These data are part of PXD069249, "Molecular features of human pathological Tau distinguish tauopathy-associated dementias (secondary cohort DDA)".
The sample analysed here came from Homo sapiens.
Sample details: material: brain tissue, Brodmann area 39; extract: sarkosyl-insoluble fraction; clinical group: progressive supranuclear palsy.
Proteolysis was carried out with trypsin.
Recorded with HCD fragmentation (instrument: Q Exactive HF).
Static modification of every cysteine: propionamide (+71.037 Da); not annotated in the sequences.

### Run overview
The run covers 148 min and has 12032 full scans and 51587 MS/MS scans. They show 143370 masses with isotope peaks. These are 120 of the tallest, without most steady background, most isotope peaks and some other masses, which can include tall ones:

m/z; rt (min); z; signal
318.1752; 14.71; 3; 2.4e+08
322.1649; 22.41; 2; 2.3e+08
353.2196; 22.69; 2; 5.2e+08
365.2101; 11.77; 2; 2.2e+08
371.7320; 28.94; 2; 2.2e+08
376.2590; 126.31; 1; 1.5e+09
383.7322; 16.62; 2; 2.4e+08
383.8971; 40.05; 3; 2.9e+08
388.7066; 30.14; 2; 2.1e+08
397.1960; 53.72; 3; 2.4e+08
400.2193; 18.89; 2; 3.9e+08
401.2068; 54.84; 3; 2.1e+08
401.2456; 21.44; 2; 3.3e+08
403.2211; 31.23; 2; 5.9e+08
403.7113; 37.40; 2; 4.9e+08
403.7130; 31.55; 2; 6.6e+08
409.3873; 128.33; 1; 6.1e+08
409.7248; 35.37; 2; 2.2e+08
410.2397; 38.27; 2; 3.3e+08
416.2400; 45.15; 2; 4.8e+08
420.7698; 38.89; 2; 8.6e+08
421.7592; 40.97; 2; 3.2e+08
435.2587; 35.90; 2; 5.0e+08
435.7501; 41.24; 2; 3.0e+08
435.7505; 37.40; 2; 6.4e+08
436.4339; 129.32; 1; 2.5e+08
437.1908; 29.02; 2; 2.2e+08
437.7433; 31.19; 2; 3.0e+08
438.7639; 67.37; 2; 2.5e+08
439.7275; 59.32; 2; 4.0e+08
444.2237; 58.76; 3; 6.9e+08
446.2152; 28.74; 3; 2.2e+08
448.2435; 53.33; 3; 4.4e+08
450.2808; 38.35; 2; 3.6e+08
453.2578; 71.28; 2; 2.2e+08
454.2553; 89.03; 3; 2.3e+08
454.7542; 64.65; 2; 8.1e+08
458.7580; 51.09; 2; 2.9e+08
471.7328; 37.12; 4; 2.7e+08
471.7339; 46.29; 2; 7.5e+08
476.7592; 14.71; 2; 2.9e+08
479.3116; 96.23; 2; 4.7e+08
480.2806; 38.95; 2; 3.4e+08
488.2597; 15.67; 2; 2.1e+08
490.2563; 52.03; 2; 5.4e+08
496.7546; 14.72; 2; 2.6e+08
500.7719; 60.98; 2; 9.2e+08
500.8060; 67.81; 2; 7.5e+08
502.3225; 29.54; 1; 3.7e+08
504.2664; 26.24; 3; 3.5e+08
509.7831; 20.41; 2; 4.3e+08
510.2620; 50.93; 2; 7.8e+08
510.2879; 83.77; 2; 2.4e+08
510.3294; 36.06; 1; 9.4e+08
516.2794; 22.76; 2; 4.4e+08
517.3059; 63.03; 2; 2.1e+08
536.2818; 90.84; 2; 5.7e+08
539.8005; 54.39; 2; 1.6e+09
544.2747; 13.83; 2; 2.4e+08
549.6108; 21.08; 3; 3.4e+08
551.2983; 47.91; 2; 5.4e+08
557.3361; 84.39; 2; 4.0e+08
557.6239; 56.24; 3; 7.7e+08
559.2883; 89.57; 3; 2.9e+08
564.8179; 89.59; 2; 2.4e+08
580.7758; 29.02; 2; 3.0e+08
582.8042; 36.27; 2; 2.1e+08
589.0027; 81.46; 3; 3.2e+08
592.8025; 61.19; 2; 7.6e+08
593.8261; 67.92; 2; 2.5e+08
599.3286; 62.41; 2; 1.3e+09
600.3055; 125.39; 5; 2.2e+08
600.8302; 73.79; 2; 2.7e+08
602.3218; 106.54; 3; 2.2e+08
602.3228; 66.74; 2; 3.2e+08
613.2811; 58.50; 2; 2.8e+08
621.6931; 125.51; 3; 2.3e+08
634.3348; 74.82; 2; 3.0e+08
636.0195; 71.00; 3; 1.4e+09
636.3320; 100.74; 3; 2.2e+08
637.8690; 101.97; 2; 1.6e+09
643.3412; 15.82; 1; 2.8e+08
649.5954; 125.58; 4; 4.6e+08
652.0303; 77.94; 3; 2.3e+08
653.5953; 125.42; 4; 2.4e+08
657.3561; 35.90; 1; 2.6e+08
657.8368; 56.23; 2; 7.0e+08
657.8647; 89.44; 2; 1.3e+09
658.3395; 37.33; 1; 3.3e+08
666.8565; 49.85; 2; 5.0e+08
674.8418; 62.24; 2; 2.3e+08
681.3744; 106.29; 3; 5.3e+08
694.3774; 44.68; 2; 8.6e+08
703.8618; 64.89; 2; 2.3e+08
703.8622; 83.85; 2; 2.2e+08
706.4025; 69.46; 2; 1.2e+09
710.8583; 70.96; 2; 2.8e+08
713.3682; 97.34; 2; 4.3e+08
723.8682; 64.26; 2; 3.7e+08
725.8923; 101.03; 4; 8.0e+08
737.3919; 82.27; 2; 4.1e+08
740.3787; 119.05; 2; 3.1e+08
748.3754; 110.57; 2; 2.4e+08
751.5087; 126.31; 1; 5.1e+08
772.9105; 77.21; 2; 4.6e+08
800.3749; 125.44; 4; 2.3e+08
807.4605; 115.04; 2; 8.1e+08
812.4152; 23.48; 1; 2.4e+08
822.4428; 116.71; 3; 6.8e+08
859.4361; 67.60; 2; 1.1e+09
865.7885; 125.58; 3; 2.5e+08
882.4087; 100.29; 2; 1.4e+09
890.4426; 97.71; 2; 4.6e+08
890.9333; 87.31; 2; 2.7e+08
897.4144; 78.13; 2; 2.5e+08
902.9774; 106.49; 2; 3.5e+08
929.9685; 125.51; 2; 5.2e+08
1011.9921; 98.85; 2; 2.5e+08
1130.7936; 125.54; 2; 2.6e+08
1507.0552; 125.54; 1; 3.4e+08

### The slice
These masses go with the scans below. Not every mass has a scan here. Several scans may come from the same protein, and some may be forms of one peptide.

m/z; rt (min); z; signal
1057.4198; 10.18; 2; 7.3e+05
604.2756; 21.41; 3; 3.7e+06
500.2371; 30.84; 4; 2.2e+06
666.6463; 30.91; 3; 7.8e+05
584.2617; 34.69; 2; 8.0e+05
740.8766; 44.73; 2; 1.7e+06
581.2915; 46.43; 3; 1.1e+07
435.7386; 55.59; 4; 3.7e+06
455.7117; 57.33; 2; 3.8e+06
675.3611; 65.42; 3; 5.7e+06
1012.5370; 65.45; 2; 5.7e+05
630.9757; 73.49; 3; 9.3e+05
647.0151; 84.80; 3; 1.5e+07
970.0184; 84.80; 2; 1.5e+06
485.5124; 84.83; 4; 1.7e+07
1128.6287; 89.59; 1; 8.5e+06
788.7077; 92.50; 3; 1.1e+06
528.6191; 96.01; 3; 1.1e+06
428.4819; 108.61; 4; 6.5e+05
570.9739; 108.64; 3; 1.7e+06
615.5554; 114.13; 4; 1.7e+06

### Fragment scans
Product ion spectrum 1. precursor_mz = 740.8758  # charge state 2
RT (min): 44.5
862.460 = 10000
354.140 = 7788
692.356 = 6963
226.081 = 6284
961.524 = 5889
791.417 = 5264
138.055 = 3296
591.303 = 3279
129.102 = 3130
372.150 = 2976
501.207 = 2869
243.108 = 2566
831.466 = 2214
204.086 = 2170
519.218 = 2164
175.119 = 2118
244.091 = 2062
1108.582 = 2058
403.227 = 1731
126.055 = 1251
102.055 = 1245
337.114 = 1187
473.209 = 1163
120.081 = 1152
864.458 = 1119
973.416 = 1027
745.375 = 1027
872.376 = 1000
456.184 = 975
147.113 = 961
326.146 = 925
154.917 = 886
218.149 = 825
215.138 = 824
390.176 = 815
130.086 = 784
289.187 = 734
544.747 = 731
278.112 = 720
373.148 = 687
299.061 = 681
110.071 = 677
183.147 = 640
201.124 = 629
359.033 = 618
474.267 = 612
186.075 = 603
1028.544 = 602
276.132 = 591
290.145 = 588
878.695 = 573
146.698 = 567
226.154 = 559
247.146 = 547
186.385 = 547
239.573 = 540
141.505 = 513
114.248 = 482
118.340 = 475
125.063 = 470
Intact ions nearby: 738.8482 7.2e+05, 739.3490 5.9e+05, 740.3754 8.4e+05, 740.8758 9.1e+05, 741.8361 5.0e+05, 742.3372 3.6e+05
Fragment annotation: a1 102.055, imm(F) 120.081, y1-H2O 129.102, y1-NH3 130.086, y1 147.113, y2-NH3 201.124, y2 218.149, b2-H2O 226.081, b2 244.091, y3 289.187, y4 403.227, y6 591.303, y7 692.356, y8 791.417, y9 862.460, y10 961.524, y11 1108.582
ID: ENEFVAVTSTNAAK
Reliability: good, 90%
Also possible: none

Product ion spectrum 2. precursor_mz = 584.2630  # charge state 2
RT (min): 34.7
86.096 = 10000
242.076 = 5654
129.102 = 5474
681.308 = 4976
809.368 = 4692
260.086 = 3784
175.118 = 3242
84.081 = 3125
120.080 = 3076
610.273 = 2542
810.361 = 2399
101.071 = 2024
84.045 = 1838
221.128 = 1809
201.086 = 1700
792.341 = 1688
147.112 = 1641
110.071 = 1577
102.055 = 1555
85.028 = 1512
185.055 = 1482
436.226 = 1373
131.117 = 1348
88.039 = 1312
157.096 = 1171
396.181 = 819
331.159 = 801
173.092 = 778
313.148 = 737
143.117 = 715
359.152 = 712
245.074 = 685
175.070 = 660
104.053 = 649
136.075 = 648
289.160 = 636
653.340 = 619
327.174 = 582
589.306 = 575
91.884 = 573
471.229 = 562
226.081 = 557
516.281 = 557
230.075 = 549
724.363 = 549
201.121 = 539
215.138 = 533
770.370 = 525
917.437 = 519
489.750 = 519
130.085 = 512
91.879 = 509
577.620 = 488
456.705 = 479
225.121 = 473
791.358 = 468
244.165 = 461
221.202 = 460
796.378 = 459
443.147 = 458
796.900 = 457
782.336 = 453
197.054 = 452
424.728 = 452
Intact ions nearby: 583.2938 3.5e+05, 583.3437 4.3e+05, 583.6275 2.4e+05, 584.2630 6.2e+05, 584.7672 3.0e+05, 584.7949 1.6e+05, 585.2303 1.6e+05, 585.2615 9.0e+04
Fragment annotation: imm(Q-NH3) 84.045, a1 88.039, imm(Q) 101.071, imm(F) 120.080, a2 175.070, y1 175.118, b2-H2O 185.055, b3-H2O 242.076, b3 260.086, y2 289.160, a4 331.159, b4 359.152, y3 436.226, y4 610.273, y5 681.308, y6-NH3 792.341, y6 809.368
ID: DSGVQACFNR
Reliability: firm, 99%
Also possible: none

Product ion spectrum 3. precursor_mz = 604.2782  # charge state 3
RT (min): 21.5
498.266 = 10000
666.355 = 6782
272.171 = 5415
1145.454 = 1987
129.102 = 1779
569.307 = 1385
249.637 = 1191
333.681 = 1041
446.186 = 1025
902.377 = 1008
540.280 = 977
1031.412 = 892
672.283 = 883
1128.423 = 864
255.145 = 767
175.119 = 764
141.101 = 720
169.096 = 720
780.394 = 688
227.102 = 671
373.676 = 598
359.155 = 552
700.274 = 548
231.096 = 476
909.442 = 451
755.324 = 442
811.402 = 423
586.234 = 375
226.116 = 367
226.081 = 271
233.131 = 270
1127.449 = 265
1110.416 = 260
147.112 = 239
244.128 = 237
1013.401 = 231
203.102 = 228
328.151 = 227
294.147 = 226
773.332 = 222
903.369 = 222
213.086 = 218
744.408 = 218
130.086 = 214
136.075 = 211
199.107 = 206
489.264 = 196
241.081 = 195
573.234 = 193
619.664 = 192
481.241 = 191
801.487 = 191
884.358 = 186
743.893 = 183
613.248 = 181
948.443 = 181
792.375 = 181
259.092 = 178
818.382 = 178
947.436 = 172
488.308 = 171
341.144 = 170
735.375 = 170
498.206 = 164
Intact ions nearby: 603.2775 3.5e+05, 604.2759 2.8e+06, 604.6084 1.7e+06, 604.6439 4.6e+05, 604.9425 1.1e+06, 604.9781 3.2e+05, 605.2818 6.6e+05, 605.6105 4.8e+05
Fragment annotation: internal PA-CO 141.101, internal PA 169.096, y1 175.119, internal ET-CO 203.102, internal ET-H2O 213.086, b2-H2O 226.116, b2-NH3 227.102, internal ET 231.096, internal EE-H2O 241.081, b2 244.128, y4²⁺ 249.637, y2-NH3 255.145, internal EE 259.092, y2 272.171, internal PET 328.151, y6²⁺ 333.681, b3-H2O 341.144, b3 359.155, b4 446.186, y4-NH3 481.241, y4 498.266, y5 569.307, b10²⁺ 573.234, internal PETEE 586.234, b11-NH3²⁺ 613.248, y6 666.355, b6 672.283, internal PETEEN 700.274, b7-H2O 755.324, b7 773.332, y7 780.394, b8-H2O 884.358, b8 902.377, y8 909.442, b9-H2O 1013.401, b9 1031.412, b10-H2O 1127.449, b10-NH3 1128.423, b10 1145.454
ID: DKDSPETEENPAPEPR
Reliability: good, 90%
Also possible: none

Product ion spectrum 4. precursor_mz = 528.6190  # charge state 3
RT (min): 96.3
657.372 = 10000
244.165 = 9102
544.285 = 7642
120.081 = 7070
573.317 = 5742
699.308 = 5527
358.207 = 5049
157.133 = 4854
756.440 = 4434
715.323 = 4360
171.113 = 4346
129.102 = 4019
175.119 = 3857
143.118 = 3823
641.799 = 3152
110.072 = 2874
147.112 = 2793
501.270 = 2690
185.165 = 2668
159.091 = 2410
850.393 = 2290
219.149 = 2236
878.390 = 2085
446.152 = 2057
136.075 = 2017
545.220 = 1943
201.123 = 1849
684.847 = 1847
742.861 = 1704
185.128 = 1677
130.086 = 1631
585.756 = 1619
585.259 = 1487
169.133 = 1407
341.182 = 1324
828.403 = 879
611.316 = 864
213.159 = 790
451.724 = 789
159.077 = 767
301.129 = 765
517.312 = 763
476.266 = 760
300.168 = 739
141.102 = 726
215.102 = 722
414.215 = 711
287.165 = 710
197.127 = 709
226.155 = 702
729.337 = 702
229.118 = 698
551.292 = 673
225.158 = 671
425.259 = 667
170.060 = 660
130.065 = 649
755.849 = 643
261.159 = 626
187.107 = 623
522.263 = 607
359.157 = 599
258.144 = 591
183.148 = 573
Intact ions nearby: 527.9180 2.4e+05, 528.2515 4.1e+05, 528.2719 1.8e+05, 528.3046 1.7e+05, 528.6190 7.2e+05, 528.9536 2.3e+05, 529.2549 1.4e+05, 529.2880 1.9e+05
Fragment annotation: y1-H2O 129.102, y1-NH3 130.086, a2 143.118, y1 147.112, imm(W) 159.091, b2 171.113, internal LV-CO 185.165, internal DL-CO 201.123, internal LV 213.159, y2-H2O 226.155, internal DL 229.118, y2 244.165, internal IW 300.168, internal WN 301.129, y3-NH3 341.182, y3 358.207, internal VGSD 359.157, internal IWN 414.215, y4 544.285, y5 657.372, b8 715.323, y6 756.440, b9 828.403
ID: VAVGSDADLVIWNPK
Reliability: firm, 99%
Also possible: none

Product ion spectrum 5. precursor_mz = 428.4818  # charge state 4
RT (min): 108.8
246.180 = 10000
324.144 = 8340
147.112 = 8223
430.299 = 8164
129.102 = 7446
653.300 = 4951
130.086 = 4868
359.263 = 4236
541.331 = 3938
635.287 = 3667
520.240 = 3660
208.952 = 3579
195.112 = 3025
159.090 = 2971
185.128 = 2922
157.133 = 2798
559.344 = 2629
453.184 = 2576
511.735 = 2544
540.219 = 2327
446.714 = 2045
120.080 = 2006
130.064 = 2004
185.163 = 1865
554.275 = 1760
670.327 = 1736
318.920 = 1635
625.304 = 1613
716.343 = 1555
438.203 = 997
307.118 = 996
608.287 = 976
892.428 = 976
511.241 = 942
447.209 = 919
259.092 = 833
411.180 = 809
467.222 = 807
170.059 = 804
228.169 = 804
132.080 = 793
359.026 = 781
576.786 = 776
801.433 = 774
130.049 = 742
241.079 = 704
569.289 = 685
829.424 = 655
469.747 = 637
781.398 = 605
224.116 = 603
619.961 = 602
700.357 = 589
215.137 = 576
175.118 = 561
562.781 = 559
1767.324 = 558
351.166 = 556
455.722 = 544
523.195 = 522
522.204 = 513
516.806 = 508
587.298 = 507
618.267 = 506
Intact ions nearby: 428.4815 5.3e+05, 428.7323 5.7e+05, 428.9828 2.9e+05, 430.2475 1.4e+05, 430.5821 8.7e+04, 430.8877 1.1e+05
Fragment annotation: y1-H2O 129.102, y1-NH3 130.086, y1 147.112, internal AL-CO 157.133, imm(W) 159.090, internal AL 185.128, y2-H2O 228.169, internal EE-H2O 241.079, y2 246.180, internal EE 259.092, b2 324.144, y3 359.263, y4 430.299, b7-H2O²⁺ 446.714, b7-NH3²⁺ 447.209, b3 453.184, b7²⁺ 455.722, internal HESI 467.222, b8-H2O²⁺ 511.241, b8-NH3²⁺ 511.735, b8²⁺ 520.240, b4-H2O 522.204, b4 540.219, y5-H2O 541.331, y5 559.344, b9²⁺ 576.786, a5 625.304, b5-H2O 635.287, b5 653.300, b6 781.398, b7-H2O 892.428
ID: WHESIKEELEALVK
Reliability: firm, 99%
Also possible: none

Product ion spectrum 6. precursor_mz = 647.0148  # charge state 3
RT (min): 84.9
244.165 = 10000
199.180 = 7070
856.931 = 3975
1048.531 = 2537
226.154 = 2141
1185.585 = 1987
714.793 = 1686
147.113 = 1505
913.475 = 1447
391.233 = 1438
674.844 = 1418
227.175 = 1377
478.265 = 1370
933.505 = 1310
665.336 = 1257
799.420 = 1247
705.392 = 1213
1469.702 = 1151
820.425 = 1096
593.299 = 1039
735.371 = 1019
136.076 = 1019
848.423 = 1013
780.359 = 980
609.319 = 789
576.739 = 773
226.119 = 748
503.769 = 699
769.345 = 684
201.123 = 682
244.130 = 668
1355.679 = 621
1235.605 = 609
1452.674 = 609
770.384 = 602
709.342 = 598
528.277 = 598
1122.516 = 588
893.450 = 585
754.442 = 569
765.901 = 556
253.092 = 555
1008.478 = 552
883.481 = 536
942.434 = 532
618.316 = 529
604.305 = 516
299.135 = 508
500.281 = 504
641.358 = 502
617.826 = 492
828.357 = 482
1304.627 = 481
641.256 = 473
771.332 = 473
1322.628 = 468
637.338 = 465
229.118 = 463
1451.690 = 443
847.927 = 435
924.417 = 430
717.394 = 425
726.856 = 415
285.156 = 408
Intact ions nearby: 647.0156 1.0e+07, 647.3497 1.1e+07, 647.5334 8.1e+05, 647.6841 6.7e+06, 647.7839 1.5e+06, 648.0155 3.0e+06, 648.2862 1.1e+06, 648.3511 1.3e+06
Fragment annotation: y1 147.113, a2 199.180, internal IS 201.123, y2-H2O 226.154, b2 227.175, internal ID 229.118, internal DK 244.130, y2 244.165, internal HD 253.092, internal NGI 285.156, y3 391.233, y4 478.265, b9²⁺ 503.769, y10²⁺ 593.299, y16³⁺ 609.319, b11²⁺ 617.826, b6 641.358, b12²⁺ 674.844, y6 705.392, y13-NH3²⁺ 726.856, y13²⁺ 735.371, b7 754.442, b14-H2O²⁺ 765.901, y14²⁺ 799.420, y7 820.425, y15-H2O²⁺ 847.927, y15²⁺ 856.931, y16²⁺ 913.475, y8 933.505, y9 1048.531, y10 1185.585, y12 1355.679
ID: IIDKNGIHDLDNISFPK
Reliability: firm, 99%
Also possible: none

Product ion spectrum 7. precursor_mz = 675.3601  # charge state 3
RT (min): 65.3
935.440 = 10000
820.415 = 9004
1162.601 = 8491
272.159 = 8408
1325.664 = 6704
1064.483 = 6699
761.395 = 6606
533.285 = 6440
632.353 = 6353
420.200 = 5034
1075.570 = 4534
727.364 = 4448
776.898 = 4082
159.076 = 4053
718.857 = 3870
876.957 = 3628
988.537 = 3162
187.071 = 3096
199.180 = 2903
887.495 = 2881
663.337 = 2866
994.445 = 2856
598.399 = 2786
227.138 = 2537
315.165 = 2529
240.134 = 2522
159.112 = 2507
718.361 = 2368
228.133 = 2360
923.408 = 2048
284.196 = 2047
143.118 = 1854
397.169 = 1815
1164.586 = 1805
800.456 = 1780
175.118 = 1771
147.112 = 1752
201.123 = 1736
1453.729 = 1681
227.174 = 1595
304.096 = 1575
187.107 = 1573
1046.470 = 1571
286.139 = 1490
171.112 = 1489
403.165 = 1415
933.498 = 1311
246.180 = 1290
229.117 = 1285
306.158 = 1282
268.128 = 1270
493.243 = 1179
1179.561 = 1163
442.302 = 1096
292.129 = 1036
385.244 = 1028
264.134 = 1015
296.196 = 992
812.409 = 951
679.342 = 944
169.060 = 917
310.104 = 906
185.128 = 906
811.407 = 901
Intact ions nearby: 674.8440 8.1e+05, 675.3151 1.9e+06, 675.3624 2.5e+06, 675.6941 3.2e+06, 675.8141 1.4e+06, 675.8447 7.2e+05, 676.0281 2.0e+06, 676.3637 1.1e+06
Fragment annotation: y1 147.112, b2 159.076, internal SV-CO 159.112, internal AL 185.128, internal SV 187.107, internal LL-CO 199.180, internal LS 201.123, internal LL 227.174, internal VQ 228.133, y2 246.180, internal QY-CO 264.134, b3 272.159, internal QY 292.129, internal PVV 296.196, internal SVQ 315.165, b4 385.244, y4 442.302, y5 598.399, y12²⁺ 663.337, y13-H2O²⁺ 718.361, y13-NH3²⁺ 718.857, y13²⁺ 727.364, y14²⁺ 776.898, y7 800.456, y15-H2O²⁺ 811.407, y15²⁺ 820.415, y16²⁺ 876.957, y8 887.495, y17²⁺ 933.498, y9 988.537, y10 1075.570, y11 1162.601, y12 1325.664, y13 1453.729
ID: SALLSVQYSSTSSDRPVVK
Reliability: firm, 99%
Also possible: none
Probable co-eluting peptide: EGVECEVINMR [z=2] - y1 175.118, b2 187.071, b3 286.139, y2 306.158, y3 420.200, y4 533.285, y5 632.353, y6 761.395, y7 935.440, y8 1064.483

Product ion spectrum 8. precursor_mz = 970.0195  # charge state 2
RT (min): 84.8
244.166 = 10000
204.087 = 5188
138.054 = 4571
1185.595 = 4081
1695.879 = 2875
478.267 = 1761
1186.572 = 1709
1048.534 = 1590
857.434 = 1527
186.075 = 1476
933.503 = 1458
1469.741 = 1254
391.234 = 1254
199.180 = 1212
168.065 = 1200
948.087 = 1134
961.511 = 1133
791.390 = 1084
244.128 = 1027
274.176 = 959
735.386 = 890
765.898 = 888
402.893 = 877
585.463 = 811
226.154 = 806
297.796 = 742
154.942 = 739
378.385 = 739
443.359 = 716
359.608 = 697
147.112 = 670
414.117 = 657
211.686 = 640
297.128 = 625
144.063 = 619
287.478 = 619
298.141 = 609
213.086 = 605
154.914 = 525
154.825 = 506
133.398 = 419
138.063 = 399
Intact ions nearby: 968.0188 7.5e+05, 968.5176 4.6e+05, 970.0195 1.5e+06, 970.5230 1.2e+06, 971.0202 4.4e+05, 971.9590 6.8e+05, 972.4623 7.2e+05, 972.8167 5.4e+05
The same neutral mass as scan 6, in a different charge state and at about the same time. Recurring here: scan 6's y1, y2, y3, y4, y8, y9 and y10.
Fragment annotation: y1 147.112, a2 199.180, y2-H2O 226.154, internal DK 244.128, y2 244.166, y3 391.234, y4 478.267, b14-H2O²⁺ 765.898, y8 933.503, p-NH3²⁺ 961.511, y9 1048.534, y10 1185.595, y13 1469.741, b15 1695.879
ID: IIDKNGIHDLDNISFPK
Reliability: firm, 99%
Also possible: none

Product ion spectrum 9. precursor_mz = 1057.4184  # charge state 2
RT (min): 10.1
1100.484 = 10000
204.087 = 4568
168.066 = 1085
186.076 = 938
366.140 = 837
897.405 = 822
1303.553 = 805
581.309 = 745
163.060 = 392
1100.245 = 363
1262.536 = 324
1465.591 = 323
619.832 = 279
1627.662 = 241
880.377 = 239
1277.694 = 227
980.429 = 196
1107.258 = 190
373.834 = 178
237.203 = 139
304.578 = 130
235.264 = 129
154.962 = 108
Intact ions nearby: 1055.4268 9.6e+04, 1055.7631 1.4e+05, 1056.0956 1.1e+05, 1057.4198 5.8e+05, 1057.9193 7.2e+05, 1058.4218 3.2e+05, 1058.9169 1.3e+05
Fragment annotation: nothing assigned
ID: no confident match

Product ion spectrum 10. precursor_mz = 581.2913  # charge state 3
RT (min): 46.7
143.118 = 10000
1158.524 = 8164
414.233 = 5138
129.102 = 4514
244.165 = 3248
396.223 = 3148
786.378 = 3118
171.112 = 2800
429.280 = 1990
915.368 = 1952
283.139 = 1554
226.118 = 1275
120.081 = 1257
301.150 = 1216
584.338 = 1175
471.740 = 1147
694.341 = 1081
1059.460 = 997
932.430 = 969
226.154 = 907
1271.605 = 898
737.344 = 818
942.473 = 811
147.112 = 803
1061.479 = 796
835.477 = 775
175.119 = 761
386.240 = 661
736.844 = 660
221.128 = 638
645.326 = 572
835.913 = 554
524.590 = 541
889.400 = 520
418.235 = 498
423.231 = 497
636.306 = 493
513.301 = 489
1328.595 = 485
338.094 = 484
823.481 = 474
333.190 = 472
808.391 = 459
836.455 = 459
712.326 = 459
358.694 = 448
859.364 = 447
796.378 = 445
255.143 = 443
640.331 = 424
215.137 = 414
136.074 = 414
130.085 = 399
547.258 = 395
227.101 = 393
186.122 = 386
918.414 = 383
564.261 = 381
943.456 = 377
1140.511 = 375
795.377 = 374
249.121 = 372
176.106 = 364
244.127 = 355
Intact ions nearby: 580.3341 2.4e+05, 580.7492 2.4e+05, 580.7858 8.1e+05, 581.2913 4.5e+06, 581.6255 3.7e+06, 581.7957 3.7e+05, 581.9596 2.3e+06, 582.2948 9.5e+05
Fragment annotation: imm(F) 120.081, y1-H2O 129.102, y1-NH3 130.085, imm(Y) 136.074, y1 147.112, b2 226.154, b5²⁺ 255.143, y10-H2O²⁺ 636.306, b8 943.456, y10-H2O 1271.605
ID: KPEPGLFCCARYSK picked at isotope +1
Reliability: speculative, 25%
Also possible: something unlisted, fair, 75%

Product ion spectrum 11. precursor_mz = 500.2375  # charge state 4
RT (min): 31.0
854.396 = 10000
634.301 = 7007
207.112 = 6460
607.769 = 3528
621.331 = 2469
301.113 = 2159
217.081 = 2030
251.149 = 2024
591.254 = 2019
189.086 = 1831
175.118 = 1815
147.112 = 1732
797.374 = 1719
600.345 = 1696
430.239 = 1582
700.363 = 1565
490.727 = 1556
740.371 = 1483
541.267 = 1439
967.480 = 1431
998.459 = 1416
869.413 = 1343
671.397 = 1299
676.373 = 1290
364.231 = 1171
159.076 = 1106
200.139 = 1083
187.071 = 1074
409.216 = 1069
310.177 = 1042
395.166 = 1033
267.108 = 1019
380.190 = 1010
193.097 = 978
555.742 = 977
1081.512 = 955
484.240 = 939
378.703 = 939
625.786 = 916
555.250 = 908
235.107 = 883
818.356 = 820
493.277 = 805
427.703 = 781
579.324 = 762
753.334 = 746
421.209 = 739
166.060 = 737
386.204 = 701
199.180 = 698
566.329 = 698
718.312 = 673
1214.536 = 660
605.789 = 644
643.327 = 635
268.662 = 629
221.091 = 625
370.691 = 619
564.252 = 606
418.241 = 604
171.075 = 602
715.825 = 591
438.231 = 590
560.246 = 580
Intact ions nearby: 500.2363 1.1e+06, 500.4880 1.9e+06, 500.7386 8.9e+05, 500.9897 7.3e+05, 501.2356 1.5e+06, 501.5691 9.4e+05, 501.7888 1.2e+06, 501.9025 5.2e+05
Fragment annotation: y1 147.112, a2 199.180, y2 310.177, b3 364.231, y5²⁺ 370.691, internal IHE 380.190, internal HEAG 395.166, y3-NH3 421.209, y3 438.231, y7-H2O²⁺ 490.727, b4 493.277, y8-H2O²⁺ 555.250, y8-NH3²⁺ 555.742, internal ECKQ 560.246, y8²⁺ 564.252, y4 566.329, y14³⁺ 591.254, y9²⁺ 607.769, b6 621.331, y5 740.371, y12²⁺ 753.334, y6 869.413, y7 998.459, y9 1214.536
ID: IIHEAGYSEEECKQYK
Reliability: firm, 99%
Also possible: none

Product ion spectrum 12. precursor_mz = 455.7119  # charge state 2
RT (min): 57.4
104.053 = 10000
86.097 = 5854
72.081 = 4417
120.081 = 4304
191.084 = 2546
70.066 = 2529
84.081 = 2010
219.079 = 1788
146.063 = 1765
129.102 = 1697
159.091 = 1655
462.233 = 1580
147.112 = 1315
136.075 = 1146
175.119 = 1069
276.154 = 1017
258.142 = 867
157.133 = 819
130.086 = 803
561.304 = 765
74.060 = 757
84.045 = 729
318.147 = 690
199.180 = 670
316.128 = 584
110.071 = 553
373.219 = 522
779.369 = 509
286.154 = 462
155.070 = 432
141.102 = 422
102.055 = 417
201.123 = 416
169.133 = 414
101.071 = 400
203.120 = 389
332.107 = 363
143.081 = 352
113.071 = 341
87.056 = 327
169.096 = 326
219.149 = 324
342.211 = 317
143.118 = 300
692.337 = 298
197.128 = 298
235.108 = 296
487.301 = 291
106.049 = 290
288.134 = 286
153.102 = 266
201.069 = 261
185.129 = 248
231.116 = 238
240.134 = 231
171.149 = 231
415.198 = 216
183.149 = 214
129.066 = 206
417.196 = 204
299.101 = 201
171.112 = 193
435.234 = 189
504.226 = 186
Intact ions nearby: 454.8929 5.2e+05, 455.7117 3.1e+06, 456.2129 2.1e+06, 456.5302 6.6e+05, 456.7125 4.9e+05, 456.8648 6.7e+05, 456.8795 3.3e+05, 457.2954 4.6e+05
Fragment annotation: imm(V) 72.081, imm(E-H2O) 84.045, imm(K-NH3) 84.081, imm(E) 102.055, imm(M) 104.053, y1-H2O 129.102, y1-NH3 130.086, y1 147.112, imm(W) 159.091, a2 191.084, b2-H2O 201.069, internal MV-CO 203.120, b2 219.079, internal MV 231.116, y2-H2O 258.142, y2 276.154, internal VW 286.154, internal WE-CO 288.134, internal WE 316.128, internal SMV 318.147, b3-H2O 332.107, internal VWE 415.198, internal MVW 417.196, y3 462.233, internal SMVW 504.226, y4 561.304, y5 692.337, y6 779.369
ID: MSMVWEK
Reliability: firm, 99%
Also possible: none

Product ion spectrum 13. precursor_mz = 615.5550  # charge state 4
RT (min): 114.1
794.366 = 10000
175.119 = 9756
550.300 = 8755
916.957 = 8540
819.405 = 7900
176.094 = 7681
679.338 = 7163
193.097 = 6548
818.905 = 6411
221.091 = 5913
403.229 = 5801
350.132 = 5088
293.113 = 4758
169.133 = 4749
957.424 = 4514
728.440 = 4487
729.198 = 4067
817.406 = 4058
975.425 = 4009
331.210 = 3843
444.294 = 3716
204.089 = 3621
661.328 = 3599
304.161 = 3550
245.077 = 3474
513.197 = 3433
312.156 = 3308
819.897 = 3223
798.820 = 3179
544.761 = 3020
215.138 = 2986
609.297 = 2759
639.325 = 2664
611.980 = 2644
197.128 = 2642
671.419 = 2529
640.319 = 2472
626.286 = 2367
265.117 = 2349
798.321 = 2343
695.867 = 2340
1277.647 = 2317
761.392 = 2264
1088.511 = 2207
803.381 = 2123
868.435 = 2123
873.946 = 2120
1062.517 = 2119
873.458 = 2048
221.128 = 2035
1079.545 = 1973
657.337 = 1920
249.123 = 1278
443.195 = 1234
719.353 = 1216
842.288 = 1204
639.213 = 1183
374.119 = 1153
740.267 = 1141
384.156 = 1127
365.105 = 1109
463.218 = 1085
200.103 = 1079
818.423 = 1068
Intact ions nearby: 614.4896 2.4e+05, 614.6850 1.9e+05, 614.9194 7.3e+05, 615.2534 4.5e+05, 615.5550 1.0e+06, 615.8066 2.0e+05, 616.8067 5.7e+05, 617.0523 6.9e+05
Fragment annotation: y1 175.119, y10²⁺ 544.761, y5 609.297, y7 803.381, b17-H2O²⁺ 916.957, y9-H2O 957.424, y9 975.425, y10 1088.511
ID: QVLGQM(+15.99)VIDEELLGDGHSYSPR
Reliability: tentative, 60%
Also possible: something unlisted, tentative, 40%

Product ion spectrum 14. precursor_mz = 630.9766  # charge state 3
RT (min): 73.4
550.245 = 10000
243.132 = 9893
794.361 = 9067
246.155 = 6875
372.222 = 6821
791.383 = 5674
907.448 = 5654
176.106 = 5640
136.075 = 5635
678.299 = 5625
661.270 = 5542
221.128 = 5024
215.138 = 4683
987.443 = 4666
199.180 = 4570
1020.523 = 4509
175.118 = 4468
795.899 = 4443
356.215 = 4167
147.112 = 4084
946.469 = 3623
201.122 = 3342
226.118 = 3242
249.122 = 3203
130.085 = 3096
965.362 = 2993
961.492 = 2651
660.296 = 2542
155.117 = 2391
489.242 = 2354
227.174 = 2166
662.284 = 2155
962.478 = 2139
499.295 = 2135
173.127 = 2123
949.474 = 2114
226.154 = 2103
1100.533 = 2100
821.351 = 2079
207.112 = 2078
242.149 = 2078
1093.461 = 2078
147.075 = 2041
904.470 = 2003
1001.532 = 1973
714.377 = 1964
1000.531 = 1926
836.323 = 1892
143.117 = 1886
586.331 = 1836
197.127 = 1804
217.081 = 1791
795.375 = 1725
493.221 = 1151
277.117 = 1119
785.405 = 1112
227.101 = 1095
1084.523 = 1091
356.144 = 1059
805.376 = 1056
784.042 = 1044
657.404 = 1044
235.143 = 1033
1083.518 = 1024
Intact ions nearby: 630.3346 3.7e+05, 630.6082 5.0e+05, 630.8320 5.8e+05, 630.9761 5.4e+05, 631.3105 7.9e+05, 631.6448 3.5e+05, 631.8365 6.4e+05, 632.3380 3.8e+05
Fragment annotation: y1-NH3 130.085, y1 147.112, internal PEE 356.144, y5 493.221, y6 550.245, y7-H2O 660.296, y7-NH3 661.270, y7 678.299, y8 791.383, y9 904.470, y10 961.492, b9 987.443, b10 1100.533
ID: SDKLPEEMGLLQGSSGDK
Reliability: good, 90%
Also possible: none
Probable co-eluting peptide: IELLGSYDPQK [z=2] - b2 243.132, b3 356.215, y3 372.222, y7 794.361, y8 907.448

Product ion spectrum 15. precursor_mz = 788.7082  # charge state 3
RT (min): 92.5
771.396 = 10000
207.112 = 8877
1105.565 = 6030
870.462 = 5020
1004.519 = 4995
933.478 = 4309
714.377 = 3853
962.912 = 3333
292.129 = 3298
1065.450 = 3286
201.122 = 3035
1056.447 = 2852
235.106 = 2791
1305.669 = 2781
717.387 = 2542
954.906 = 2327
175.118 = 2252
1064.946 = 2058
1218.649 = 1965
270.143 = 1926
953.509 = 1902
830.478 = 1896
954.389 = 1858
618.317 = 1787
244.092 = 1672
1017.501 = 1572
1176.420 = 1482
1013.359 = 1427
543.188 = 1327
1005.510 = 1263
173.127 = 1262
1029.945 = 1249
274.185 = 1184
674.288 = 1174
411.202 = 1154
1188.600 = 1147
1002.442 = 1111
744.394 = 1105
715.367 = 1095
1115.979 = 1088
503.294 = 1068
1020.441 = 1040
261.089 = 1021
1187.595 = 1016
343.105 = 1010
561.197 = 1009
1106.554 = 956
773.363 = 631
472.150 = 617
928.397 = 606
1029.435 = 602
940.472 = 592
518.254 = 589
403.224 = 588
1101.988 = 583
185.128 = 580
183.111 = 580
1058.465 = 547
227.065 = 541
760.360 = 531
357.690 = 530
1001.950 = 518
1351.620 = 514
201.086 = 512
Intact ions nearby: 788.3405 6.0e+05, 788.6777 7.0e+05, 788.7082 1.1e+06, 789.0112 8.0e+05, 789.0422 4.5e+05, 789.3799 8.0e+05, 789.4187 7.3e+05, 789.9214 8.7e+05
Fragment annotation: y1 175.118, y2 274.185, b3-H2O 343.105, y6²⁺ 357.690, y3 403.224, b4-H2O 472.150, y4 518.254, b5-H2O 543.188, b5 561.197, b6 674.288, y6 714.377, y7 771.396, y8 870.462, y9 1017.501
ID: EGCEAIVDTGTSLM(+15.99)VGPVDEVR
Reliability: firm, 99%
Also possible: none
Probable co-eluting peptide: VTSLTACLVDQSLR [z=2] - b2 201.122, y4 503.294, y5 618.317, y6 717.387, y8 1004.519

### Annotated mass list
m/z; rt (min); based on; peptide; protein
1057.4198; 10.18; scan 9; not assigned; -
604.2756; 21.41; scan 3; DKDSPETEENPAPEPR; HEPACAM
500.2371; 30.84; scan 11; IIHEAGYSEEECKQYK; GNAI1
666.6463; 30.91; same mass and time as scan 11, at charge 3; IIHEAGYSEEECKQYK; GNAI1
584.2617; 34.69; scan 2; DSGVQACFNR; GNAI1
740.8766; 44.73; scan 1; ENEFVAVTSTNAAK; DPYSL4
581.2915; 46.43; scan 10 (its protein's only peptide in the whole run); KPEPGLFCCARYSK picked at isotope +1 (only a guess); TDRD15, if the peptide is right (rests on one peptide)
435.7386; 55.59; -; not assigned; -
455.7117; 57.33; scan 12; MSMVWEK; DPYSL4
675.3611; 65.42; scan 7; SALLSVQYSSTSSDRPVVK; HEPACAM
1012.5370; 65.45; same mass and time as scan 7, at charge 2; SALLSVQYSSTSSDRPVVK; HEPACAM
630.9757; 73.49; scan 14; SDKLPEEMGLLQGSSGDK; MCAM
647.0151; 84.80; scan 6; IIDKNGIHDLDNISFPK; PSMB2
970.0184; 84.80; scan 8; IIDKNGIHDLDNISFPK; PSMB2
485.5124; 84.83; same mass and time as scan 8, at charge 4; IIDKNGIHDLDNISFPK; PSMB2
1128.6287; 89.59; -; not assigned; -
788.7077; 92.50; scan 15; EGCEAIVDTGTSLM(+15.99)VGPVDEVR; CTSD
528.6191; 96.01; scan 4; VAVGSDADLVIWNPK; DPYSL4
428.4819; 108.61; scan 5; WHESIKEELEALVK; DPYSL4
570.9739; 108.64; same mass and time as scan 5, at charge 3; WHESIKEELEALVK; DPYSL4
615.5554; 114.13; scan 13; QVLGQM(+15.99)VIDEELLGDGHSYSPR (uncertain); PSMB4, if the peptide is right

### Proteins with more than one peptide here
- Scans 1, 4, 5 and 12: 4 peptides of Dihydropyrimidinase-related protein 4 (DPYSL4, O14531). These scans cover residues 144-157, 362-368, 377-390 and 401-415 of its 572 residues.
- Scans 2 and 11: 2 peptides of Guanine nucleotide-binding protein G(i) subunit alpha-1 (GNAI1, P63096). These scans cover residues 55-70 and 133-142 of its 354 residues.
- Scans 3 and 7: 2 peptides of Hepatic and glial cell adhesion molecule (HEPACAM, Q14CZ8). These scans cover residues 50-68 and 315-330 of its 416 residues.